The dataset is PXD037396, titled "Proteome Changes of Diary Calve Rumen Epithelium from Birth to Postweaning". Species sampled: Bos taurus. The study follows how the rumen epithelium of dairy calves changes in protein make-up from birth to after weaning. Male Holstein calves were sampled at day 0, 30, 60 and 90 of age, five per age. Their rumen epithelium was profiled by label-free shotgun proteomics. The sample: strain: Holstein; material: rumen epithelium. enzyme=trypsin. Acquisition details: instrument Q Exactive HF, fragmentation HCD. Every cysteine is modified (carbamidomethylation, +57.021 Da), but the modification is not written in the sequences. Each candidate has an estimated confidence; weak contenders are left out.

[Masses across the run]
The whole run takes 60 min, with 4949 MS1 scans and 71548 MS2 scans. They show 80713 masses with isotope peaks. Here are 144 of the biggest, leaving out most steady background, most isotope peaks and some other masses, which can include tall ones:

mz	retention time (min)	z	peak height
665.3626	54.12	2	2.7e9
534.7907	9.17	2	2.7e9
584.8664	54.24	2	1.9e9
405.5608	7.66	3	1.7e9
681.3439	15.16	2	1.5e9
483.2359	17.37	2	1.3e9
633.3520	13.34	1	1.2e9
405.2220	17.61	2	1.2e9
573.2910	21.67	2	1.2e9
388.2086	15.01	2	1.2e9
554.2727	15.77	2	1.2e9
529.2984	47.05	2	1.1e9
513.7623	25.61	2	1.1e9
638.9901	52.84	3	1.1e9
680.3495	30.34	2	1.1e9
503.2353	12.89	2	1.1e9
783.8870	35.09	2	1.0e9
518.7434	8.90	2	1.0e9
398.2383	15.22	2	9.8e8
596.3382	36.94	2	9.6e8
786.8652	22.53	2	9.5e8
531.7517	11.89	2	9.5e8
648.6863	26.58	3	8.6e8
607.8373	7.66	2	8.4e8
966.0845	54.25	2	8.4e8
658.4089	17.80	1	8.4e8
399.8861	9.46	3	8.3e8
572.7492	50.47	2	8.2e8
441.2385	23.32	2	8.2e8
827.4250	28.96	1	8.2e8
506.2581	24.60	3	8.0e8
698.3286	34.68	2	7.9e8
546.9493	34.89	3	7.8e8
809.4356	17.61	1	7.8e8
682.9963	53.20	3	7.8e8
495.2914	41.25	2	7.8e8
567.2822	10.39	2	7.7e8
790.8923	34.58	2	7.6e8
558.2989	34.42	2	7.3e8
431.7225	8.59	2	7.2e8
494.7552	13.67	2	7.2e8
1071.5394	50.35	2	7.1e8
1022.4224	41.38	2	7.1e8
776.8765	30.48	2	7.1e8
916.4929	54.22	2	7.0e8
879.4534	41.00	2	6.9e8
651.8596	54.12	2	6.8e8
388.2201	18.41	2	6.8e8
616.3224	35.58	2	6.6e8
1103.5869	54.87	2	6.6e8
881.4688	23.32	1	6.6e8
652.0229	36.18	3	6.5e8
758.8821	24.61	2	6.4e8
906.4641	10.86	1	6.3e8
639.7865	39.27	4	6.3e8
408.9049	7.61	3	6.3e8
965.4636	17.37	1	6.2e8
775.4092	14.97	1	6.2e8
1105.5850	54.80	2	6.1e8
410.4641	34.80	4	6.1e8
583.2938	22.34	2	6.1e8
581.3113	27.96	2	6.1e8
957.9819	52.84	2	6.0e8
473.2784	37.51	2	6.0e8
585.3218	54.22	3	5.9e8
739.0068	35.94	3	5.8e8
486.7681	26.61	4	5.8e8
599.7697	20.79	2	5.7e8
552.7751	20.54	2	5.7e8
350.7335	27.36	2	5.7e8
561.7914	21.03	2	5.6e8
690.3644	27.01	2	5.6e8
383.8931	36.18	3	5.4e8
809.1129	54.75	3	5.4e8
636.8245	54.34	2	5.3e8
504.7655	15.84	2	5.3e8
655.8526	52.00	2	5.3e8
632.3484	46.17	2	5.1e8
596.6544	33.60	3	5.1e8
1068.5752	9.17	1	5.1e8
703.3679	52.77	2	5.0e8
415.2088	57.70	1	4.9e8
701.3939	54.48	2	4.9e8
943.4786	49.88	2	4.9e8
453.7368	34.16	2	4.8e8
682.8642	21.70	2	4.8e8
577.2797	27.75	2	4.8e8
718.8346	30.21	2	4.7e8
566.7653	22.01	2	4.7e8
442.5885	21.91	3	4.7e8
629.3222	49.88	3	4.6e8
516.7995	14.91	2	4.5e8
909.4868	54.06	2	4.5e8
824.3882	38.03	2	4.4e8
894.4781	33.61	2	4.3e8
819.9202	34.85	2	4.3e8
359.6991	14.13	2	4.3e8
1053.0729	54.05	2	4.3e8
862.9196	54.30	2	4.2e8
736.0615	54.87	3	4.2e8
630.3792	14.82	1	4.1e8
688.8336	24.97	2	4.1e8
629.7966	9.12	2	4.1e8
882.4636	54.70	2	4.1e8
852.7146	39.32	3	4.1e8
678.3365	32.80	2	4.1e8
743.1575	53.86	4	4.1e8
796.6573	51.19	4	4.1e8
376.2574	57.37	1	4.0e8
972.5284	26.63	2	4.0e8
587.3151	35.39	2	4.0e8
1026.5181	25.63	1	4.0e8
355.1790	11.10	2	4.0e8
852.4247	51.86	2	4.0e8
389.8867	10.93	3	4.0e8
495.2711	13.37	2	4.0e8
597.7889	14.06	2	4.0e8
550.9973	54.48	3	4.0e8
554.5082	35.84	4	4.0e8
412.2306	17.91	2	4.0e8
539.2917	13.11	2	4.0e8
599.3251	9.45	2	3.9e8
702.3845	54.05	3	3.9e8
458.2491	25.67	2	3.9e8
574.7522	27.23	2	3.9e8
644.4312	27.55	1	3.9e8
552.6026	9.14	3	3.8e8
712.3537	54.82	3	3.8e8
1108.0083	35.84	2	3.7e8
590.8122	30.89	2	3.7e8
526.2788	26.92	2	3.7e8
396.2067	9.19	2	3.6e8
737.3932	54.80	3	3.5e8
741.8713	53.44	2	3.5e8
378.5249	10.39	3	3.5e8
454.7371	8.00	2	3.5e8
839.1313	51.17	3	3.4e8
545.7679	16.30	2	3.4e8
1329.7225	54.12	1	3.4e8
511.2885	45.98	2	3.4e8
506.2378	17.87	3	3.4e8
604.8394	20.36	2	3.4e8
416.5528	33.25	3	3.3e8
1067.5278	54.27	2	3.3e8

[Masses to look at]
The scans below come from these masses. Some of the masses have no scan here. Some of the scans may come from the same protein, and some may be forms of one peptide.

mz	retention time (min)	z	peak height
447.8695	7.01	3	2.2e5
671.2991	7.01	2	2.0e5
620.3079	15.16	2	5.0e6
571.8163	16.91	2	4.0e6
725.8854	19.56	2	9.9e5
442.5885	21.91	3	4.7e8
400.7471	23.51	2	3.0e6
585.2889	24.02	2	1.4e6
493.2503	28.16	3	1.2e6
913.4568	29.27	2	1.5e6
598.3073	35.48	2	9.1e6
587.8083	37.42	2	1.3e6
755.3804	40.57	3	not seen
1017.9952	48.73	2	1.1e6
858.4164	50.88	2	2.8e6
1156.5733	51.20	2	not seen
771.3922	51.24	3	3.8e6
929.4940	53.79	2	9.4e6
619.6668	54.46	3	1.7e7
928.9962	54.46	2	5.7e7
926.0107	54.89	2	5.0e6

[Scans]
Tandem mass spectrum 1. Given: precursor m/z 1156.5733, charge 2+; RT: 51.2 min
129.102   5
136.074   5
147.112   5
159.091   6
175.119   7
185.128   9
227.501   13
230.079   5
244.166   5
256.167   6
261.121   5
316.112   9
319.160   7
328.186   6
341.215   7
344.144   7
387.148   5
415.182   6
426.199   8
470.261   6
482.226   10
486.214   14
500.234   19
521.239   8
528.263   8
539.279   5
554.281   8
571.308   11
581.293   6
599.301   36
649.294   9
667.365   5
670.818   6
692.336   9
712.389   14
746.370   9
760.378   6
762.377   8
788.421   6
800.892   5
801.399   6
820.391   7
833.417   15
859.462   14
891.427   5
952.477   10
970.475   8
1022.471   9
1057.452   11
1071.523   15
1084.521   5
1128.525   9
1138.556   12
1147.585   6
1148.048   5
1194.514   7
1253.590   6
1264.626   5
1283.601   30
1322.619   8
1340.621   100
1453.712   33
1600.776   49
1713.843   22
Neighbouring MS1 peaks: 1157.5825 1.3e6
Peak identities:
147.112	y1 +K
319.160	y3 +GD
521.239	y5 +AM
649.294	y6 +Q
762.377	y7 +I
833.417	y8 +A
970.475	y9 +H
1071.523	y10 +T
1283.601	y12 +PD
1340.621	y13 +G
670.818	y13^2+
1453.712	y14 +I
1600.776	y15 +F
800.892	y15^2+
1713.843	y16 +I
185.128	b2 +LA
256.167	b3 +A
500.234	b5 +ED
599.301	b6 +V
712.389	b7 +I
859.462	b8 +F
129.102	y1-18
952.477	y9-18
1322.619	y13-18
482.226	b5-18
581.293	b6-18
571.308	a6
1147.585	precursor-18^2+
316.112	int(AED)
328.186	int(DVI)
344.144	int(EDV)
387.148	int(AAED)
415.182	int(AEDV)
801.399	y15^2+ 13C
Candidate: LAAEDVIFIGPDTHAIQAMGDK, fairly high, 90%
Source protein: Propionyl-CoA carboxylase alpha chain, mitochondrial (PCCA, A4FV90)

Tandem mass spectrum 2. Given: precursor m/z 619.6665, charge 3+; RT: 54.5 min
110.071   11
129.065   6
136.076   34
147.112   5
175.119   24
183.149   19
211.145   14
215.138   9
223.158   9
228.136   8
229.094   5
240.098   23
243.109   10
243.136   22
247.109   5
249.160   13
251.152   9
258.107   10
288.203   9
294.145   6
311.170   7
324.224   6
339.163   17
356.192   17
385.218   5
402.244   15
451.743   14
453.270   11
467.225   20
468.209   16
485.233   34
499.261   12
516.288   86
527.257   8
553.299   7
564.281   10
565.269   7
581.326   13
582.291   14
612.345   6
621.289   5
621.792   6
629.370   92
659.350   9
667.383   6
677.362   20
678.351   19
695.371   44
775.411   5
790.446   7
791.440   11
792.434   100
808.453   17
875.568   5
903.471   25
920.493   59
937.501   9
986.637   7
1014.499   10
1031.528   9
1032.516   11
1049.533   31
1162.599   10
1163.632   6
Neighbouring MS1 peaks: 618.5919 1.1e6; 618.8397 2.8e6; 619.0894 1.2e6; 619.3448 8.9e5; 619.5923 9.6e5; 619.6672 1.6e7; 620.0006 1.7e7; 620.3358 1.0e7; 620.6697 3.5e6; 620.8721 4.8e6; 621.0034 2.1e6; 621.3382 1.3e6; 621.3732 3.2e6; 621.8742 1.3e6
Peak identities:
175.119	y1 +R
288.203	y2 +L
402.244	y3 +N
516.288	y4 +N
629.370	y5 +I
792.434	y6 +Y
920.493	y7 +Q
1049.533	y8 +E
243.109	b2 +QN
356.192	b3 +L
485.233	b4 +E
582.291	b5 +P
695.371	b6 +L
808.453	b7 +L
937.501	b8 +E
385.218	y3-17
499.261	y4-17
612.345	y5-17
775.411	y6-17
903.471	y7-17
1031.528	y8-18
1032.516	y8-17
339.163	b3-17
467.225	b4-18
468.209	b4-17
564.281	b5-18
677.362	b6-18
678.351	b6-17
790.446	b7-18
183.149	int(PL-28)
211.145	int(PL)
229.094	int(NN)
240.098	int(EQ-18)
258.107	int(EQ)
453.270	int(LEPL)
581.326	int(PLLEQ)
136.076	Y immonium
Candidate: QNLEPLLEQYINNLR, high, 99%
Source protein: Keratin, type II cytoskeletal 5 (KRT5, Q5XQN5) (or a close relative)

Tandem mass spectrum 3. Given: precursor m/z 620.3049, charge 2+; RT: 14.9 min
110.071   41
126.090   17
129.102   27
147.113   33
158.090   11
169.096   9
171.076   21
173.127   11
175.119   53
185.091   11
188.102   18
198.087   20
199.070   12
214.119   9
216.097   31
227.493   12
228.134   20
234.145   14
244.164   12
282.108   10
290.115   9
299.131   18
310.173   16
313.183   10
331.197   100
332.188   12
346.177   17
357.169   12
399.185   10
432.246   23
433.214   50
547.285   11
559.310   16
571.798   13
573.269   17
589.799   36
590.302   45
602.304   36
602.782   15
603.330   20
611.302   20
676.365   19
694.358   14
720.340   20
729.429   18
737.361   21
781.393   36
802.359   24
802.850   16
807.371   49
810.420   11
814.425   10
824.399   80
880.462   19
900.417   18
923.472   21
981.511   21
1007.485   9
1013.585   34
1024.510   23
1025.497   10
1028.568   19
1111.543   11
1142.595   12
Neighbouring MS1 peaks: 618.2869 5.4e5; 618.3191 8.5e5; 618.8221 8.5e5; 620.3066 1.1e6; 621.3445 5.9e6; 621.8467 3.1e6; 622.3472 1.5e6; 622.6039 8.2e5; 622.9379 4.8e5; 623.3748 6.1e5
Peak identities:
175.119	y1 +R
346.177	y4 +GGG
433.214	y5 +S
590.302	y6 +R[+0.9840]
737.361	y7 +F
824.399	y8 +S
923.472	y9 +V
1024.510	y10 +T
1111.543	y11 +S
216.097	b2 +QS
158.090	y1-17
573.269	y6-17
720.340	y7-17
807.371	y8-17
1007.485	y10-17
198.087	b2-18
199.070	b2-17
299.131	b3-18
399.185	b4-17
188.102	a2
611.302	precursor-18^2+
Candidate: QSTVSFR[+0.9840]SGGGR, fairly high, 90%
Source protein: Keratin, type II cytoskeletal 5 (KRT5, Q5XQN5) (or a close relative)

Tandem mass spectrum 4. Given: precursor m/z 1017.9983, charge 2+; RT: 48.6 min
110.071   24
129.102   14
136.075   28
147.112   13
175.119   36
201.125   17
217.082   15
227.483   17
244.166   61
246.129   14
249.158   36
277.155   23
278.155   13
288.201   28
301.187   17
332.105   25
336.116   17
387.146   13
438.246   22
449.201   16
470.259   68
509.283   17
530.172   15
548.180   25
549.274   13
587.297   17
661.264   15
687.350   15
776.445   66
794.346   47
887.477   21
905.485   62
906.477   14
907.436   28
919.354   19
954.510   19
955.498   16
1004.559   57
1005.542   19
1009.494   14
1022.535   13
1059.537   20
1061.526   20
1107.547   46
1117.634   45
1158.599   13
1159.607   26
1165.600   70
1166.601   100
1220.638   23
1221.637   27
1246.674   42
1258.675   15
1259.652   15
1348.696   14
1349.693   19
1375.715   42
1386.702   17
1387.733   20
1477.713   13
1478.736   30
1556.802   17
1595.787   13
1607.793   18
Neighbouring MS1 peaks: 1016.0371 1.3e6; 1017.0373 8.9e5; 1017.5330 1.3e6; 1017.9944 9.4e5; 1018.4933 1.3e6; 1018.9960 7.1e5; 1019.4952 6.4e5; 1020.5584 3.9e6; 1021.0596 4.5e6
Peak identities:
175.119	y1 +R
288.201	y2 +L
794.346	y7
907.436	y8 +I
1107.547	y10 +SL
1220.638	y11 +L
1348.696	y12 +Q
1477.713	y13 +E
1221.637	y11 13C
1349.693	y12 13C
Candidate: GELGAEEQLSLISGCSDLR picked at isotope +1, fairly high, 90%
Source protein: Lambda-crystallin homolog (CRYL1, Q8SPX7)

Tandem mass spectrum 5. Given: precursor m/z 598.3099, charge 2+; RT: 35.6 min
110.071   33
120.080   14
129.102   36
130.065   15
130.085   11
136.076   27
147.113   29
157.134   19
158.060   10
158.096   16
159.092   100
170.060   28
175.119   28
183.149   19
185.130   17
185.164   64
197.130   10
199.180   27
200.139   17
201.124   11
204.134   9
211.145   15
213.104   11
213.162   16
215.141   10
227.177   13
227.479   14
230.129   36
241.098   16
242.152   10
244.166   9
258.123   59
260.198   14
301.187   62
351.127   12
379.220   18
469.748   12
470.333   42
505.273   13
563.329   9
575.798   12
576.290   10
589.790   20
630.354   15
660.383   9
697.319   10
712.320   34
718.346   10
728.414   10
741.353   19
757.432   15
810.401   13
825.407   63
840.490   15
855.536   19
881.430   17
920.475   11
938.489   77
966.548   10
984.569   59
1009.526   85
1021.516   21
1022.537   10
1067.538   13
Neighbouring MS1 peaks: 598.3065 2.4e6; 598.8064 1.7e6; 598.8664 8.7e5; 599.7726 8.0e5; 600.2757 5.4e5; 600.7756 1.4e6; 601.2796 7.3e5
Peak identities:
147.113	y1 +K
712.320	y6
825.407	y7 +L
938.489	y8 +L
469.748	y8^2+
1009.526	y9 +A
258.123	b2 +WA
129.102	y1-18
130.085	y1-17
920.475	y8-18
230.129	a2
589.790	precursor-17^2+
159.092	W immonium
Candidate: WALLQEQGTK and a sodium ion in place of a proton (+21.982 Da), position not fixed by the fragments, fairly high, 90%
Source protein: Keratin, type II cytoskeletal 5 (KRT5, Q5XQN5) (or a close relative)

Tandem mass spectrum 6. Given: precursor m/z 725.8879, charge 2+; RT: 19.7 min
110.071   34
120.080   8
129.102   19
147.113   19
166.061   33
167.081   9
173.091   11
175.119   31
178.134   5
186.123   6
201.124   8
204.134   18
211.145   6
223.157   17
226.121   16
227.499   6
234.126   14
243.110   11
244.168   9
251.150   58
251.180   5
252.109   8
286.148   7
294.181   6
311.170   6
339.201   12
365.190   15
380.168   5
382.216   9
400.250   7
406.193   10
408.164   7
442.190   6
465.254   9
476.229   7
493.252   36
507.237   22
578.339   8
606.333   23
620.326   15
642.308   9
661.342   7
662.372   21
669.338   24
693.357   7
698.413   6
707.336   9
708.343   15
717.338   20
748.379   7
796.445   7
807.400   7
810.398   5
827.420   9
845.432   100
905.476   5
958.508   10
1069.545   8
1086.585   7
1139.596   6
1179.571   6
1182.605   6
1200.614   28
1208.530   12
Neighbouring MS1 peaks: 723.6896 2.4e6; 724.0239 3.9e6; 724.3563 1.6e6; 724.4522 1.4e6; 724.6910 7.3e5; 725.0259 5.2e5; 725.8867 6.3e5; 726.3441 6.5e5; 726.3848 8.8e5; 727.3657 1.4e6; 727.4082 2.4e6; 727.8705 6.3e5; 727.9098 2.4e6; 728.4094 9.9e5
Peak identities:
147.113	y1 +K
204.134	y2 +G
406.193	y4 +SD
507.237	y5 +T
620.326	y6 +I
748.379	y7 +Q
845.432	y8 +P
958.508	y9 +I
1086.585	y10 +Q
1200.614	y11 +N
669.338	y12^2+ +H
251.150	b2 +IH
365.190	b3 +N
493.252	b4 +Q
606.333	b5 +I
129.102	y1-18
186.123	y2-18
827.420	y8-18
1069.545	y10-17
1182.605	y11-18
476.229	b4-17
223.157	a2
465.254	a4
578.339	a5
211.145	int(IP)
252.109	int(HN)
339.201	int(QIP)
380.168	int(HNQ)
642.308	int(PQITSD)
110.071	H immonium
Candidate: IHNQIPQITSDGK, high, 99%
Source protein: ATP-dependent RNA helicase DDX1 (DDX1, Q0IIK5)

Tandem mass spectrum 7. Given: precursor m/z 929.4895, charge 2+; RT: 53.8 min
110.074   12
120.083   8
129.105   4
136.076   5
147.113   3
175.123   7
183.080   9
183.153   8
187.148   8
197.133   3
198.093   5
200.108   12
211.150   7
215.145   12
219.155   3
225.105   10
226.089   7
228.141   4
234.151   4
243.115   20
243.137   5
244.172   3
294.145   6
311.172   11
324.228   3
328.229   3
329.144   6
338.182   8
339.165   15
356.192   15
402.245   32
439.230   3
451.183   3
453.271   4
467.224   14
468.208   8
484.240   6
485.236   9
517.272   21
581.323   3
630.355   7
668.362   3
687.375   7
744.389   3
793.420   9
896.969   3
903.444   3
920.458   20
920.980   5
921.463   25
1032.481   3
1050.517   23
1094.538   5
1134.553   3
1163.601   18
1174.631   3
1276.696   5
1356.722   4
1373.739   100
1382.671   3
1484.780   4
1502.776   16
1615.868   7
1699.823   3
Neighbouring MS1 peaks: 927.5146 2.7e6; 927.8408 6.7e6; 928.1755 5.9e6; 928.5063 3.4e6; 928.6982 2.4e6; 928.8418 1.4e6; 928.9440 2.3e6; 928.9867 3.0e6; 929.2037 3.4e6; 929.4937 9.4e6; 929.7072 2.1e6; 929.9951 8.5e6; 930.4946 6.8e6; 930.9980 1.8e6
Relative to scan 2, this peptide measures about 0.99 Da heavier. The peaks in common include scan 2's b3, b4 and y3. Moved by the same mass: scan 2's y4 to 517.272, y5 to 630.355, y6 to 793.420, y8 to 1050.517.
Peak identities:
402.245	y3 +NLR
517.272	y4 +N[+0.9840]
630.355	y5 +I
793.420	y6 +Y
1050.517	y8 +EQ
1163.601	y9 +L
1276.696	y10 +L
1373.739	y11 +P
687.375	y11^2+
1502.776	y12 +E
1615.868	y13 +L
356.192	b3 +QNL
485.236	b4 +E
1356.722	y11-17
1484.780	y12-18
338.182	b3-18
339.165	b3-17
467.224	b4-18
468.208	b4-17
920.980	precursor-17^2+
324.228	int(PLL)
453.271	int(LEPL)
744.389	int(PLLEQY)
136.076	Y immonium
Candidate: QNLEPLLEQYIN[+0.9840]NLR, high, 98%
Source protein: Keratin, type II cytoskeletal 5 (KRT5, Q5XQN5) (or a close relative)

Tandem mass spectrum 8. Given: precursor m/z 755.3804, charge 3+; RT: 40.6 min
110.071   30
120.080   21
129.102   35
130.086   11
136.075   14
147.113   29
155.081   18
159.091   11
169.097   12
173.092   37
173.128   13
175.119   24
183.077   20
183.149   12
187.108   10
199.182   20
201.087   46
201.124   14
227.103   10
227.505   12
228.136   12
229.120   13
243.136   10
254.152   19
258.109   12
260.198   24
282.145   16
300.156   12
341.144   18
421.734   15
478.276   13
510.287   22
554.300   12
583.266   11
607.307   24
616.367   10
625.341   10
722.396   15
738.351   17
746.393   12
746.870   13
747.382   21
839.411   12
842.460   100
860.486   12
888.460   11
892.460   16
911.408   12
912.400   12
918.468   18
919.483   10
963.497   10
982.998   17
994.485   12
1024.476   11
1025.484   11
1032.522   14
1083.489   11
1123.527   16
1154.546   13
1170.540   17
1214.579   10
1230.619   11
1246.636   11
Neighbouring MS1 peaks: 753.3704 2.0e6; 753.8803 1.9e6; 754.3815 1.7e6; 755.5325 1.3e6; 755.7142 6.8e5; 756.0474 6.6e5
Peak identities:
147.113	y1 +K
260.198	y2 +L
616.367	y5 +NLE
842.460	y7 +PE
421.734	y7^2+
918.468	y16^2+
982.998	y17^2+ +E
1032.522	y18^2+ +V
201.087	b2 +EA
300.156	b3 +V
129.102	y1-18
130.086	y1-17
183.077	b2-18
282.145	b3-18
888.460	b9-18
173.092	a2
258.109	int(EGA)
341.144	int(PEN)
478.276	int(LHVQ)
110.071	H immonium
Candidate: EAVEGALHVQECVPENLELK, fairly high, 90%
Source protein: Lambda-crystallin homolog (CRYL1, Q8SPX7)

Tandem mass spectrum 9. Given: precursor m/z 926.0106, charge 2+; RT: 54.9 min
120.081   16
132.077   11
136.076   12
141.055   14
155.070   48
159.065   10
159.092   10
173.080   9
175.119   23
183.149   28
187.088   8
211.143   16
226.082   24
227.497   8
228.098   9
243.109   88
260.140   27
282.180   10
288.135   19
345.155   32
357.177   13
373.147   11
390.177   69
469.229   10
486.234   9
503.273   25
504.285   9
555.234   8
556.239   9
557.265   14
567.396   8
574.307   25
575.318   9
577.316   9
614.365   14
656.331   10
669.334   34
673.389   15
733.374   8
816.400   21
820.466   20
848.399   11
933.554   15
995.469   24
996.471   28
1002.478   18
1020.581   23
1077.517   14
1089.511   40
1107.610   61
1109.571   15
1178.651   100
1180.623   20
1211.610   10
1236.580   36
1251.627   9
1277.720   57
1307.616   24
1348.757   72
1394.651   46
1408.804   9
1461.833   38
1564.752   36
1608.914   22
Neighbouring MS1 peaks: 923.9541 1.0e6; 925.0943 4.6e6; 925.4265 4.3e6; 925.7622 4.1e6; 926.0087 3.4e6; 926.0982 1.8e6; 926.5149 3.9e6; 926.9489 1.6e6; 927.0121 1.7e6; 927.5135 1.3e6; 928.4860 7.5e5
Peak identities:
175.119	y1 +R
820.466	y7
933.554	y8 +L
1020.581	y9 +S
1107.610	y10 +S
1178.651	y11 +A
1277.720	y12 +V
1348.757	y13 +A
1461.833	y14 +L
1608.914	y15 +F
243.109	b2 +NQ
390.177	b3 +F
226.082	b2-17
373.147	b3-17
486.234	b4-17
120.081	F immonium
Candidate: NQFLAVASSLFVASQLR, high, 99%
Source protein: Propionyl-CoA carboxylase alpha chain, mitochondrial (PCCA, A4FV90)
Probably mixed in: TWGLSAFSWFPYYAR, charge 2, m/z 926.45; its peaks: b2 288.135, b3 345.155, y5 669.334, y6 816.400, y7 1002.478, y8 1089.511, y9 1236.580, y10 1307.616, y11 1394.651, y13 1564.752

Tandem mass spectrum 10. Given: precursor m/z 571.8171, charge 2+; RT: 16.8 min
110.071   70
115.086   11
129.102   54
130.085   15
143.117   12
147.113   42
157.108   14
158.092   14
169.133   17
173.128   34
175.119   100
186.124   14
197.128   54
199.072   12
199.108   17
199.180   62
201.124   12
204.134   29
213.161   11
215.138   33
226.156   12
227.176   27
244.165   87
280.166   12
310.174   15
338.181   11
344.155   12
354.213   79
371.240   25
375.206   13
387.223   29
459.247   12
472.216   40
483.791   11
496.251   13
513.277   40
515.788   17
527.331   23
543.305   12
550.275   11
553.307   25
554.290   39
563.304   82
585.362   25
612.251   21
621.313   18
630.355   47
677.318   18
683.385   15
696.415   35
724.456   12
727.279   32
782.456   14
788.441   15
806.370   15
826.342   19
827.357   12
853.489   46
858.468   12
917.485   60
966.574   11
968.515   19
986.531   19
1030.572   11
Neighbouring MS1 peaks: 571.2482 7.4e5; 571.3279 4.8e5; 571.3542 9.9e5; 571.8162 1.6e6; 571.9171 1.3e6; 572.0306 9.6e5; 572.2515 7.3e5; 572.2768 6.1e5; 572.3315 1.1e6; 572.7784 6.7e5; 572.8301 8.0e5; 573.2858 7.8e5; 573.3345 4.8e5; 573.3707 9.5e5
Peak identities:
175.119	y1 +R
630.355	y6
858.468	y8 +LD
986.531	y9 +Q
513.277	b4
683.385	b6 +GI
782.456	b7 +V
968.515	b9 +GE
157.108	y1-18
158.092	y1-17
344.155	y3-17
496.251	b4-17
563.304	precursor-17^2+
Candidate: RQLDGIVGER, high, 99%
Source protein: Keratin, type II cytoskeletal 5 (KRT5, Q5XQN5) (or a close relative)

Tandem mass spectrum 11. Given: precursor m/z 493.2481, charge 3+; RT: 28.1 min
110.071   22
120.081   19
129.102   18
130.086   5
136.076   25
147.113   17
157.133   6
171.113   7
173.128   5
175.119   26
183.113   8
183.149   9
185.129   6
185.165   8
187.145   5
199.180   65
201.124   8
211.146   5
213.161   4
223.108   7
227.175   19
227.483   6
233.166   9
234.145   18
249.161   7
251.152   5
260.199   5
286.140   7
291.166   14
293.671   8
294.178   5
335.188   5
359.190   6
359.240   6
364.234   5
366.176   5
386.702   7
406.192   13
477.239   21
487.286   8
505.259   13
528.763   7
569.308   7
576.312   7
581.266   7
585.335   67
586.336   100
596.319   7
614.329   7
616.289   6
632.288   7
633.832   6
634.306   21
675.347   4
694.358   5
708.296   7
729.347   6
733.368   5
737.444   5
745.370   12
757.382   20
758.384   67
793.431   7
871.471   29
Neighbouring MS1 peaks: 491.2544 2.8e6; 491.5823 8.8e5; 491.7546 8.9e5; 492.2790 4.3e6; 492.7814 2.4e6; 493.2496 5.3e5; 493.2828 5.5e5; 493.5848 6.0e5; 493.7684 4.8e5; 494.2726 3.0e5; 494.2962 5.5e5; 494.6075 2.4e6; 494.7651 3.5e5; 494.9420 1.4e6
Peak identities:
147.113	y1 +K
234.145	y2 +S
291.166	y3 +G
406.192	y4 +D
505.259	y5 +V
634.306	y6 +E
733.368	y7 +V
227.175	b2 +LL
364.234	b3 +H
614.329	b5 +SY
745.370	b6 +M
129.102	y1-18
130.086	y1-17
616.289	y6-18
596.319	b5-18
199.180	a2
586.336	a5
110.071	H immonium
136.076	Y immonium
Candidate: LLHSYMVEVDGSK, high, 99%
Source protein: Propionyl-CoA carboxylase alpha chain, mitochondrial (PCCA, A4FV90)

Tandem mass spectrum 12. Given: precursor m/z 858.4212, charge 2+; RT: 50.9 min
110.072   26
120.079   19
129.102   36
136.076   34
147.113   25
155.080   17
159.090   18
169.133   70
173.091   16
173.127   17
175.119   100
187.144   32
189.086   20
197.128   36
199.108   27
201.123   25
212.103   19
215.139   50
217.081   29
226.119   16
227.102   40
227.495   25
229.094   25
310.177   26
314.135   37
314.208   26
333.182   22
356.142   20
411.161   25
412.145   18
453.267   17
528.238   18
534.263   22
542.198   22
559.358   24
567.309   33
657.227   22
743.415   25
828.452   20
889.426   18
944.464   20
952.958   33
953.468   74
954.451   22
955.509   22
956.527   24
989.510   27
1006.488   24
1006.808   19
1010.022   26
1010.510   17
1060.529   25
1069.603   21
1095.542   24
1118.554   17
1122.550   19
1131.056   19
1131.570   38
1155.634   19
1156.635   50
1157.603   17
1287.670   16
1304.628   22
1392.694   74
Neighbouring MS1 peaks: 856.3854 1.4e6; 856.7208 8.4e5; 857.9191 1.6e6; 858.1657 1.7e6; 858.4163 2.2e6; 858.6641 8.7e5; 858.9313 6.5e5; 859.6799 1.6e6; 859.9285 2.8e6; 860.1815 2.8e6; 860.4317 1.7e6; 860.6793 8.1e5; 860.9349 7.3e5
Peak identities:
147.113	y1 +K
310.177	y2 +Y
567.309	y5 +GTV
956.527	y8 +Q[+0.9840]FL
1069.603	y9 +I
1156.635	y10 +S
1287.670	y11 +M
129.102	y1-18
411.161	b5-18
412.145	b5-17
542.198	b6-18
173.091	a2
120.079	F immonium
136.076	Y immonium
Candidate: EAGGNMSIQ[+0.9840]FLGTVYK, low, 45%
Source protein: Propionyl-CoA carboxylase alpha chain, mitochondrial (PCCA, A4FV90), if the peptide is right

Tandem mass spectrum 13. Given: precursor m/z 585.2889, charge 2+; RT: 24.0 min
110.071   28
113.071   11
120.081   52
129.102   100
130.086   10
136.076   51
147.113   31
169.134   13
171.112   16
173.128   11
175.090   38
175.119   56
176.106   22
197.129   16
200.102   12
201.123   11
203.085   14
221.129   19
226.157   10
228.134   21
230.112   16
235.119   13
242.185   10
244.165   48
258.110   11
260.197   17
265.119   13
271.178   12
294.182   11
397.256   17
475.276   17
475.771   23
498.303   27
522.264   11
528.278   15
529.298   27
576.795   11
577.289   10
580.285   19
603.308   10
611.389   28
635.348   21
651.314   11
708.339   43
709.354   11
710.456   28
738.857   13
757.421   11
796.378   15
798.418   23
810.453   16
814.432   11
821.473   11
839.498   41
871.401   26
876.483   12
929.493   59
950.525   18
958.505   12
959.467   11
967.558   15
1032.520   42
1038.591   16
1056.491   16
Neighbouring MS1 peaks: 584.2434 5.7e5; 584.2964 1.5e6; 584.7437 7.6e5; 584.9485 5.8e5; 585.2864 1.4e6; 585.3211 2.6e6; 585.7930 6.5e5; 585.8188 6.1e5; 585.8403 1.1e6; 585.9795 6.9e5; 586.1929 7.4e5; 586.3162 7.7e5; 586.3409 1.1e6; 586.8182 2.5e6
Peak identities:
175.119	y1 +R
580.285	y6
651.314	y7 +A
708.339	y8 +G
871.401	y9 +Y
1056.491	y12 +GGA
171.112	b2 +LG
228.134	b3 +G
120.081	F immonium
136.076	Y immonium
Candidate: LGGAYGAGGFGSR, high, 99%
Source protein: Keratin, type II cytoskeletal 5 (KRT5, Q5XQN5) (or a close relative)

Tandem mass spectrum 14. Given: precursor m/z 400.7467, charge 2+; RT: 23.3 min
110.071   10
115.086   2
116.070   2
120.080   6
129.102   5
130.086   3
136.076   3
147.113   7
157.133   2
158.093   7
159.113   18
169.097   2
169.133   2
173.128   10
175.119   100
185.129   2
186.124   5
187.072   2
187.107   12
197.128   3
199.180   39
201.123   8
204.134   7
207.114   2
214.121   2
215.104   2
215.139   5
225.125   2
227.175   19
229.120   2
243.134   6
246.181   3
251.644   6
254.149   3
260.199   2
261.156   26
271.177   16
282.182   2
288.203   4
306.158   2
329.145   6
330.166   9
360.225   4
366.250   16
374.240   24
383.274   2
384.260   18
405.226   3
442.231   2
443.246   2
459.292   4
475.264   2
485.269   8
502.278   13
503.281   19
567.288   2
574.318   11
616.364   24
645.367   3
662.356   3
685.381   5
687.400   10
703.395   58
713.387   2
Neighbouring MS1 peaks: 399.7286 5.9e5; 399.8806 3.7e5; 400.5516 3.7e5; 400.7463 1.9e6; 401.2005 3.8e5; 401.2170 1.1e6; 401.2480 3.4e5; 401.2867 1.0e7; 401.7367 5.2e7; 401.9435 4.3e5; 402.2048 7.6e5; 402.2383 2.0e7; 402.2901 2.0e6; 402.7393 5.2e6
Peak identities:
147.113	y1 +K
246.181	y2 +V
360.225	y3 +N
459.292	y4 +V
574.318	y5 +D
687.400	y6 +L
227.175	b2 +IL
129.102	y1-18
130.086	y1-17
199.180	a2
Candidate: ILDVNVK, fairly high, 90%
Source protein: Dehydrogenase/reductase SDR family member 4 (DHRS4, Q8SPU8)

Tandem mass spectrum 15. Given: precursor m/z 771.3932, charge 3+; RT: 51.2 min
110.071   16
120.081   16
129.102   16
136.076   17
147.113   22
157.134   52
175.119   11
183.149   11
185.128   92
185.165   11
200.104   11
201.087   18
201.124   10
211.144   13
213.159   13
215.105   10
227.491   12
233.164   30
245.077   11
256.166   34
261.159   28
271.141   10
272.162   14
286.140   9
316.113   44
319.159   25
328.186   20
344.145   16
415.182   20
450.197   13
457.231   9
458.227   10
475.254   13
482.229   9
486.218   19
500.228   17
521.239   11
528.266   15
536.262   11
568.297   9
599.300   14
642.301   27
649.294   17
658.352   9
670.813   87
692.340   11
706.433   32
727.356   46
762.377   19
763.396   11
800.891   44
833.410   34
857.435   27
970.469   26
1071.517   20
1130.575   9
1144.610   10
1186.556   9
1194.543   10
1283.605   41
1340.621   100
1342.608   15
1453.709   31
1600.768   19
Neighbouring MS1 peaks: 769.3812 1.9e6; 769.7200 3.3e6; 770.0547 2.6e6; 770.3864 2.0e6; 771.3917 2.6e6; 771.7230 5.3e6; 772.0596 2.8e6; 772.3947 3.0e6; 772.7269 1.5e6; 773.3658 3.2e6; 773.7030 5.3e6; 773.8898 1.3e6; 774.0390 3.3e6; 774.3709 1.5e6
Same neutral mass as scan 1, in a different charge state and at about the same time. The peaks in common include scan 1's y9, y10, y12, y13, y13^2+, y14, y15 and y15^2+.
Peak identities:
147.113	y1 +K
319.159	y3 +GD
450.197	y4 +M
521.239	y5 +A
649.294	y6 +Q
762.377	y7 +I
833.410	y8 +A
970.469	y9 +H
1071.517	y10 +T
536.262	y10^2+
1186.556	y11 +D
1283.605	y12 +P
642.301	y12^2+
1340.621	y13 +G
670.813	y13^2+
1453.709	y14 +I
727.356	y14^2+
1600.768	y15 +F
800.891	y15^2+
857.435	y16^2+ +I
185.128	b2 +LA
256.166	b3 +A
500.228	b5 +ED
599.300	b6 +V
129.102	y1-18
482.229	b5-18
157.134	a2
185.165	int(VI-28)
200.104	int(QA)
201.087	int(AE)
213.159	int(VI)
233.164	int(IF-28)
245.077	int(ED)
261.159	int(IF)
316.113	int(AED)
328.186	int(DVI)
344.145	int(EDV)
415.182	int(AEDV)
475.254	int(DVIF)
110.071	H immonium
120.081	F immonium
Candidate: LAAEDVIFIGPDTHAIQAMGDK, high, 99%
Source protein: Propionyl-CoA carboxylase alpha chain, mitochondrial (PCCA, A4FV90)

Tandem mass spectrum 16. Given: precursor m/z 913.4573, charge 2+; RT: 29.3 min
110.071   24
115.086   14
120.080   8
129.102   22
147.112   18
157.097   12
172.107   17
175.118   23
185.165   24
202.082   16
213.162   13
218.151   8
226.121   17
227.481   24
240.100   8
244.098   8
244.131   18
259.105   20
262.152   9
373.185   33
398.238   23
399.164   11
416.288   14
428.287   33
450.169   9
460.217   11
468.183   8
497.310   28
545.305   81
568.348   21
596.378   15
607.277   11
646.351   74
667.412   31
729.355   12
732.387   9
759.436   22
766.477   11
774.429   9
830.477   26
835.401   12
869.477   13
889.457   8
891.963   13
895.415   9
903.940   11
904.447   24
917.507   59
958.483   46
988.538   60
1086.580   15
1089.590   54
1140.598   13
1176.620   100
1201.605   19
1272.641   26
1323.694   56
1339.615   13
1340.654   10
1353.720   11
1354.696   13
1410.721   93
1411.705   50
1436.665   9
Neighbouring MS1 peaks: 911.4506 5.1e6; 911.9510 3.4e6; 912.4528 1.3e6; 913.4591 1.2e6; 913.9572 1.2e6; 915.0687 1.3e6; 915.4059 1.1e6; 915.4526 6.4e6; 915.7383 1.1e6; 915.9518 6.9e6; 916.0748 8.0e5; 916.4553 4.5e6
Peak identities:
175.118	y1 +R
262.152	y2 +S
545.305	y5 +PSV
646.351	y6 +T
759.436	y7 +I
830.477	y8 +A
917.507	y9 +S
988.538	y10 +A
1089.590	y11 +T
1176.620	y12 +S
1323.694	y13 +F
1410.721	y14 +S
202.082	b3 +SGG
259.105	b4 +G
904.447	precursor-17^2+
120.080	F immonium
Candidate: SGGGRSFSTASAITPSVSR picked at isotope +1, high, 99%
Source protein: Keratin, type II cytoskeletal 5 (KRT5, Q5XQN5) (or a close relative)

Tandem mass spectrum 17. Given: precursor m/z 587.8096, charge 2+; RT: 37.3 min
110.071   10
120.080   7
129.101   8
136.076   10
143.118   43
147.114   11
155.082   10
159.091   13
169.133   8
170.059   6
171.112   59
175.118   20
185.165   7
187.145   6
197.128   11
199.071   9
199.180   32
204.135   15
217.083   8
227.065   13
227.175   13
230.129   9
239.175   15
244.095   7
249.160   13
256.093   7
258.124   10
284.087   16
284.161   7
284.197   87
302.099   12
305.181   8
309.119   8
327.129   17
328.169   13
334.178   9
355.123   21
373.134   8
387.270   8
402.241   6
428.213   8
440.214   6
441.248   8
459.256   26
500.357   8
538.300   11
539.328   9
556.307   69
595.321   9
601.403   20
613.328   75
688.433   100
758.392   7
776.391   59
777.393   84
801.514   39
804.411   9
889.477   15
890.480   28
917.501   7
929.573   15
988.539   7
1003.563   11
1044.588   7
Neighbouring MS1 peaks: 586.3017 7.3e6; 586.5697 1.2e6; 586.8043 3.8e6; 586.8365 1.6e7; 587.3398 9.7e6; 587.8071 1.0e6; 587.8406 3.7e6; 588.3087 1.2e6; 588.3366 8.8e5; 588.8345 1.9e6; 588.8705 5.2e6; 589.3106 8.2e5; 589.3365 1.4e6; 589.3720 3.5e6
Peak identities:
147.114	y1 +K
305.181	y3 +GT
804.411	y7
917.501	y8 +L
459.256	y8^2+
988.539	y9 +A
258.124	b2 +WA
613.328	b5 +LLQ[+0.9840]
129.101	y1-18
595.321	b5-18
230.129	a2
159.091	W immonium
Candidate: WALLQ[+0.9840]EQGTK, very low, 20%; alternatively WALLQEQ[+0.9840]GTK, very low, 20%
The doubt is over which residue is modified.
Source protein: Keratin, type II cytoskeletal 5 (KRT5, Q5XQN5) (or a close relative), if the peptide is right

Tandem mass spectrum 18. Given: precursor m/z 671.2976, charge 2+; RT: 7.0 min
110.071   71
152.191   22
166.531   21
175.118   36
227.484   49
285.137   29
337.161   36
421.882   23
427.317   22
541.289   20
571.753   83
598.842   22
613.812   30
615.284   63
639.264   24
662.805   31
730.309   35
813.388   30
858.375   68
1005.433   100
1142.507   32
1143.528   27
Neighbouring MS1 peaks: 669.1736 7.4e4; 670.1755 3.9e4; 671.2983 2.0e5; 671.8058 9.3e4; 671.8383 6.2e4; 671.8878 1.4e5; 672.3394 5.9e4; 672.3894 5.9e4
Peak identities:
175.118	y1 +R
615.284	y5
730.309	y6 +D
858.375	y7 +Q
1005.433	y8 +F
1142.507	y9 +H
571.753	y9^2+
337.161	b3 +AQH
110.071	H immonium
Candidate: AQHFQDHESSR, high, 99%
Source protein: Propionyl-CoA carboxylase alpha chain, mitochondrial (PCCA, A4FV90)

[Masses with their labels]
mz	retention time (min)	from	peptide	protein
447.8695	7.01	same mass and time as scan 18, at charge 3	AQHFQDHESSR	PCCA
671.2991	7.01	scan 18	AQHFQDHESSR	PCCA
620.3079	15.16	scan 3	QSTVSFR[+0.9840]SGGGR	KRT5 (or a close relative)
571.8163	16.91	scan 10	RQLDGIVGER	KRT5 (or a close relative)
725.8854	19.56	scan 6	IHNQIPQITSDGK	DDX1
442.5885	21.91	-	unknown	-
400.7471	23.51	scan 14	ILDVNVK	DHRS4
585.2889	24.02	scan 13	LGGAYGAGGFGSR	KRT5 (or a close relative)
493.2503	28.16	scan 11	LLHSYMVEVDGSK	PCCA
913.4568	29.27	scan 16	SGGGRSFSTASAITPSVSR picked at isotope +1	KRT5 (or a close relative)
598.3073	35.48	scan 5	WALLQEQGTK + a sodium ion in place of a proton (+21.982 Da) (site open)	KRT5 (or a close relative)
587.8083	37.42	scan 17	WALLQ[+0.9840]EQGTK (only a guess)	KRT5 (or a close relative), if the peptide is right
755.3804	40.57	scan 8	EAVEGALHVQECVPENLELK	CRYL1
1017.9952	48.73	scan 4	GELGAEEQLSLISGCSDLR picked at isotope +1	CRYL1
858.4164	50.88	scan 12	EAGGNMSIQ[+0.9840]FLGTVYK (only a guess)	PCCA, if the peptide is right
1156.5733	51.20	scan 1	LAAEDVIFIGPDTHAIQAMGDK	PCCA
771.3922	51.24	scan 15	LAAEDVIFIGPDTHAIQAMGDK	PCCA
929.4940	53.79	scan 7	QNLEPLLEQYIN[+0.9840]NLR	KRT5 (or a close relative)
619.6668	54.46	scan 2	QNLEPLLEQYINNLR	KRT5 (or a close relative)
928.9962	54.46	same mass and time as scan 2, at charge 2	QNLEPLLEQYINNLR	KRT5 (or a close relative)
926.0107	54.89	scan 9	NQFLAVASSLFVASQLR	PCCA

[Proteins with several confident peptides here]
- Scans 1, 9, 11, 15 and 18: 4 peptides of Propionyl-CoA carboxylase alpha chain, mitochondrial (PCCA, A4FV90). These scans cover residues 156-177, 523-550 and 590-602 of its 741 residues. Scan 12 may belong here too.
- Scans 2, 3, 5, 7, 10, 13 and 16: 6 peptides of Keratin, type II cytoskeletal 5 (KRT5, Q5XQN5). These scans cover residues 4-29, 51-63, 201-210 and 214-238 of its 601 residues. Scan 17 may belong here too.
- Scans 4 and 8: 2 peptides of Lambda-crystallin homolog (CRYL1, Q8SPX7). These scans cover residues 67-105 of its 321 residues.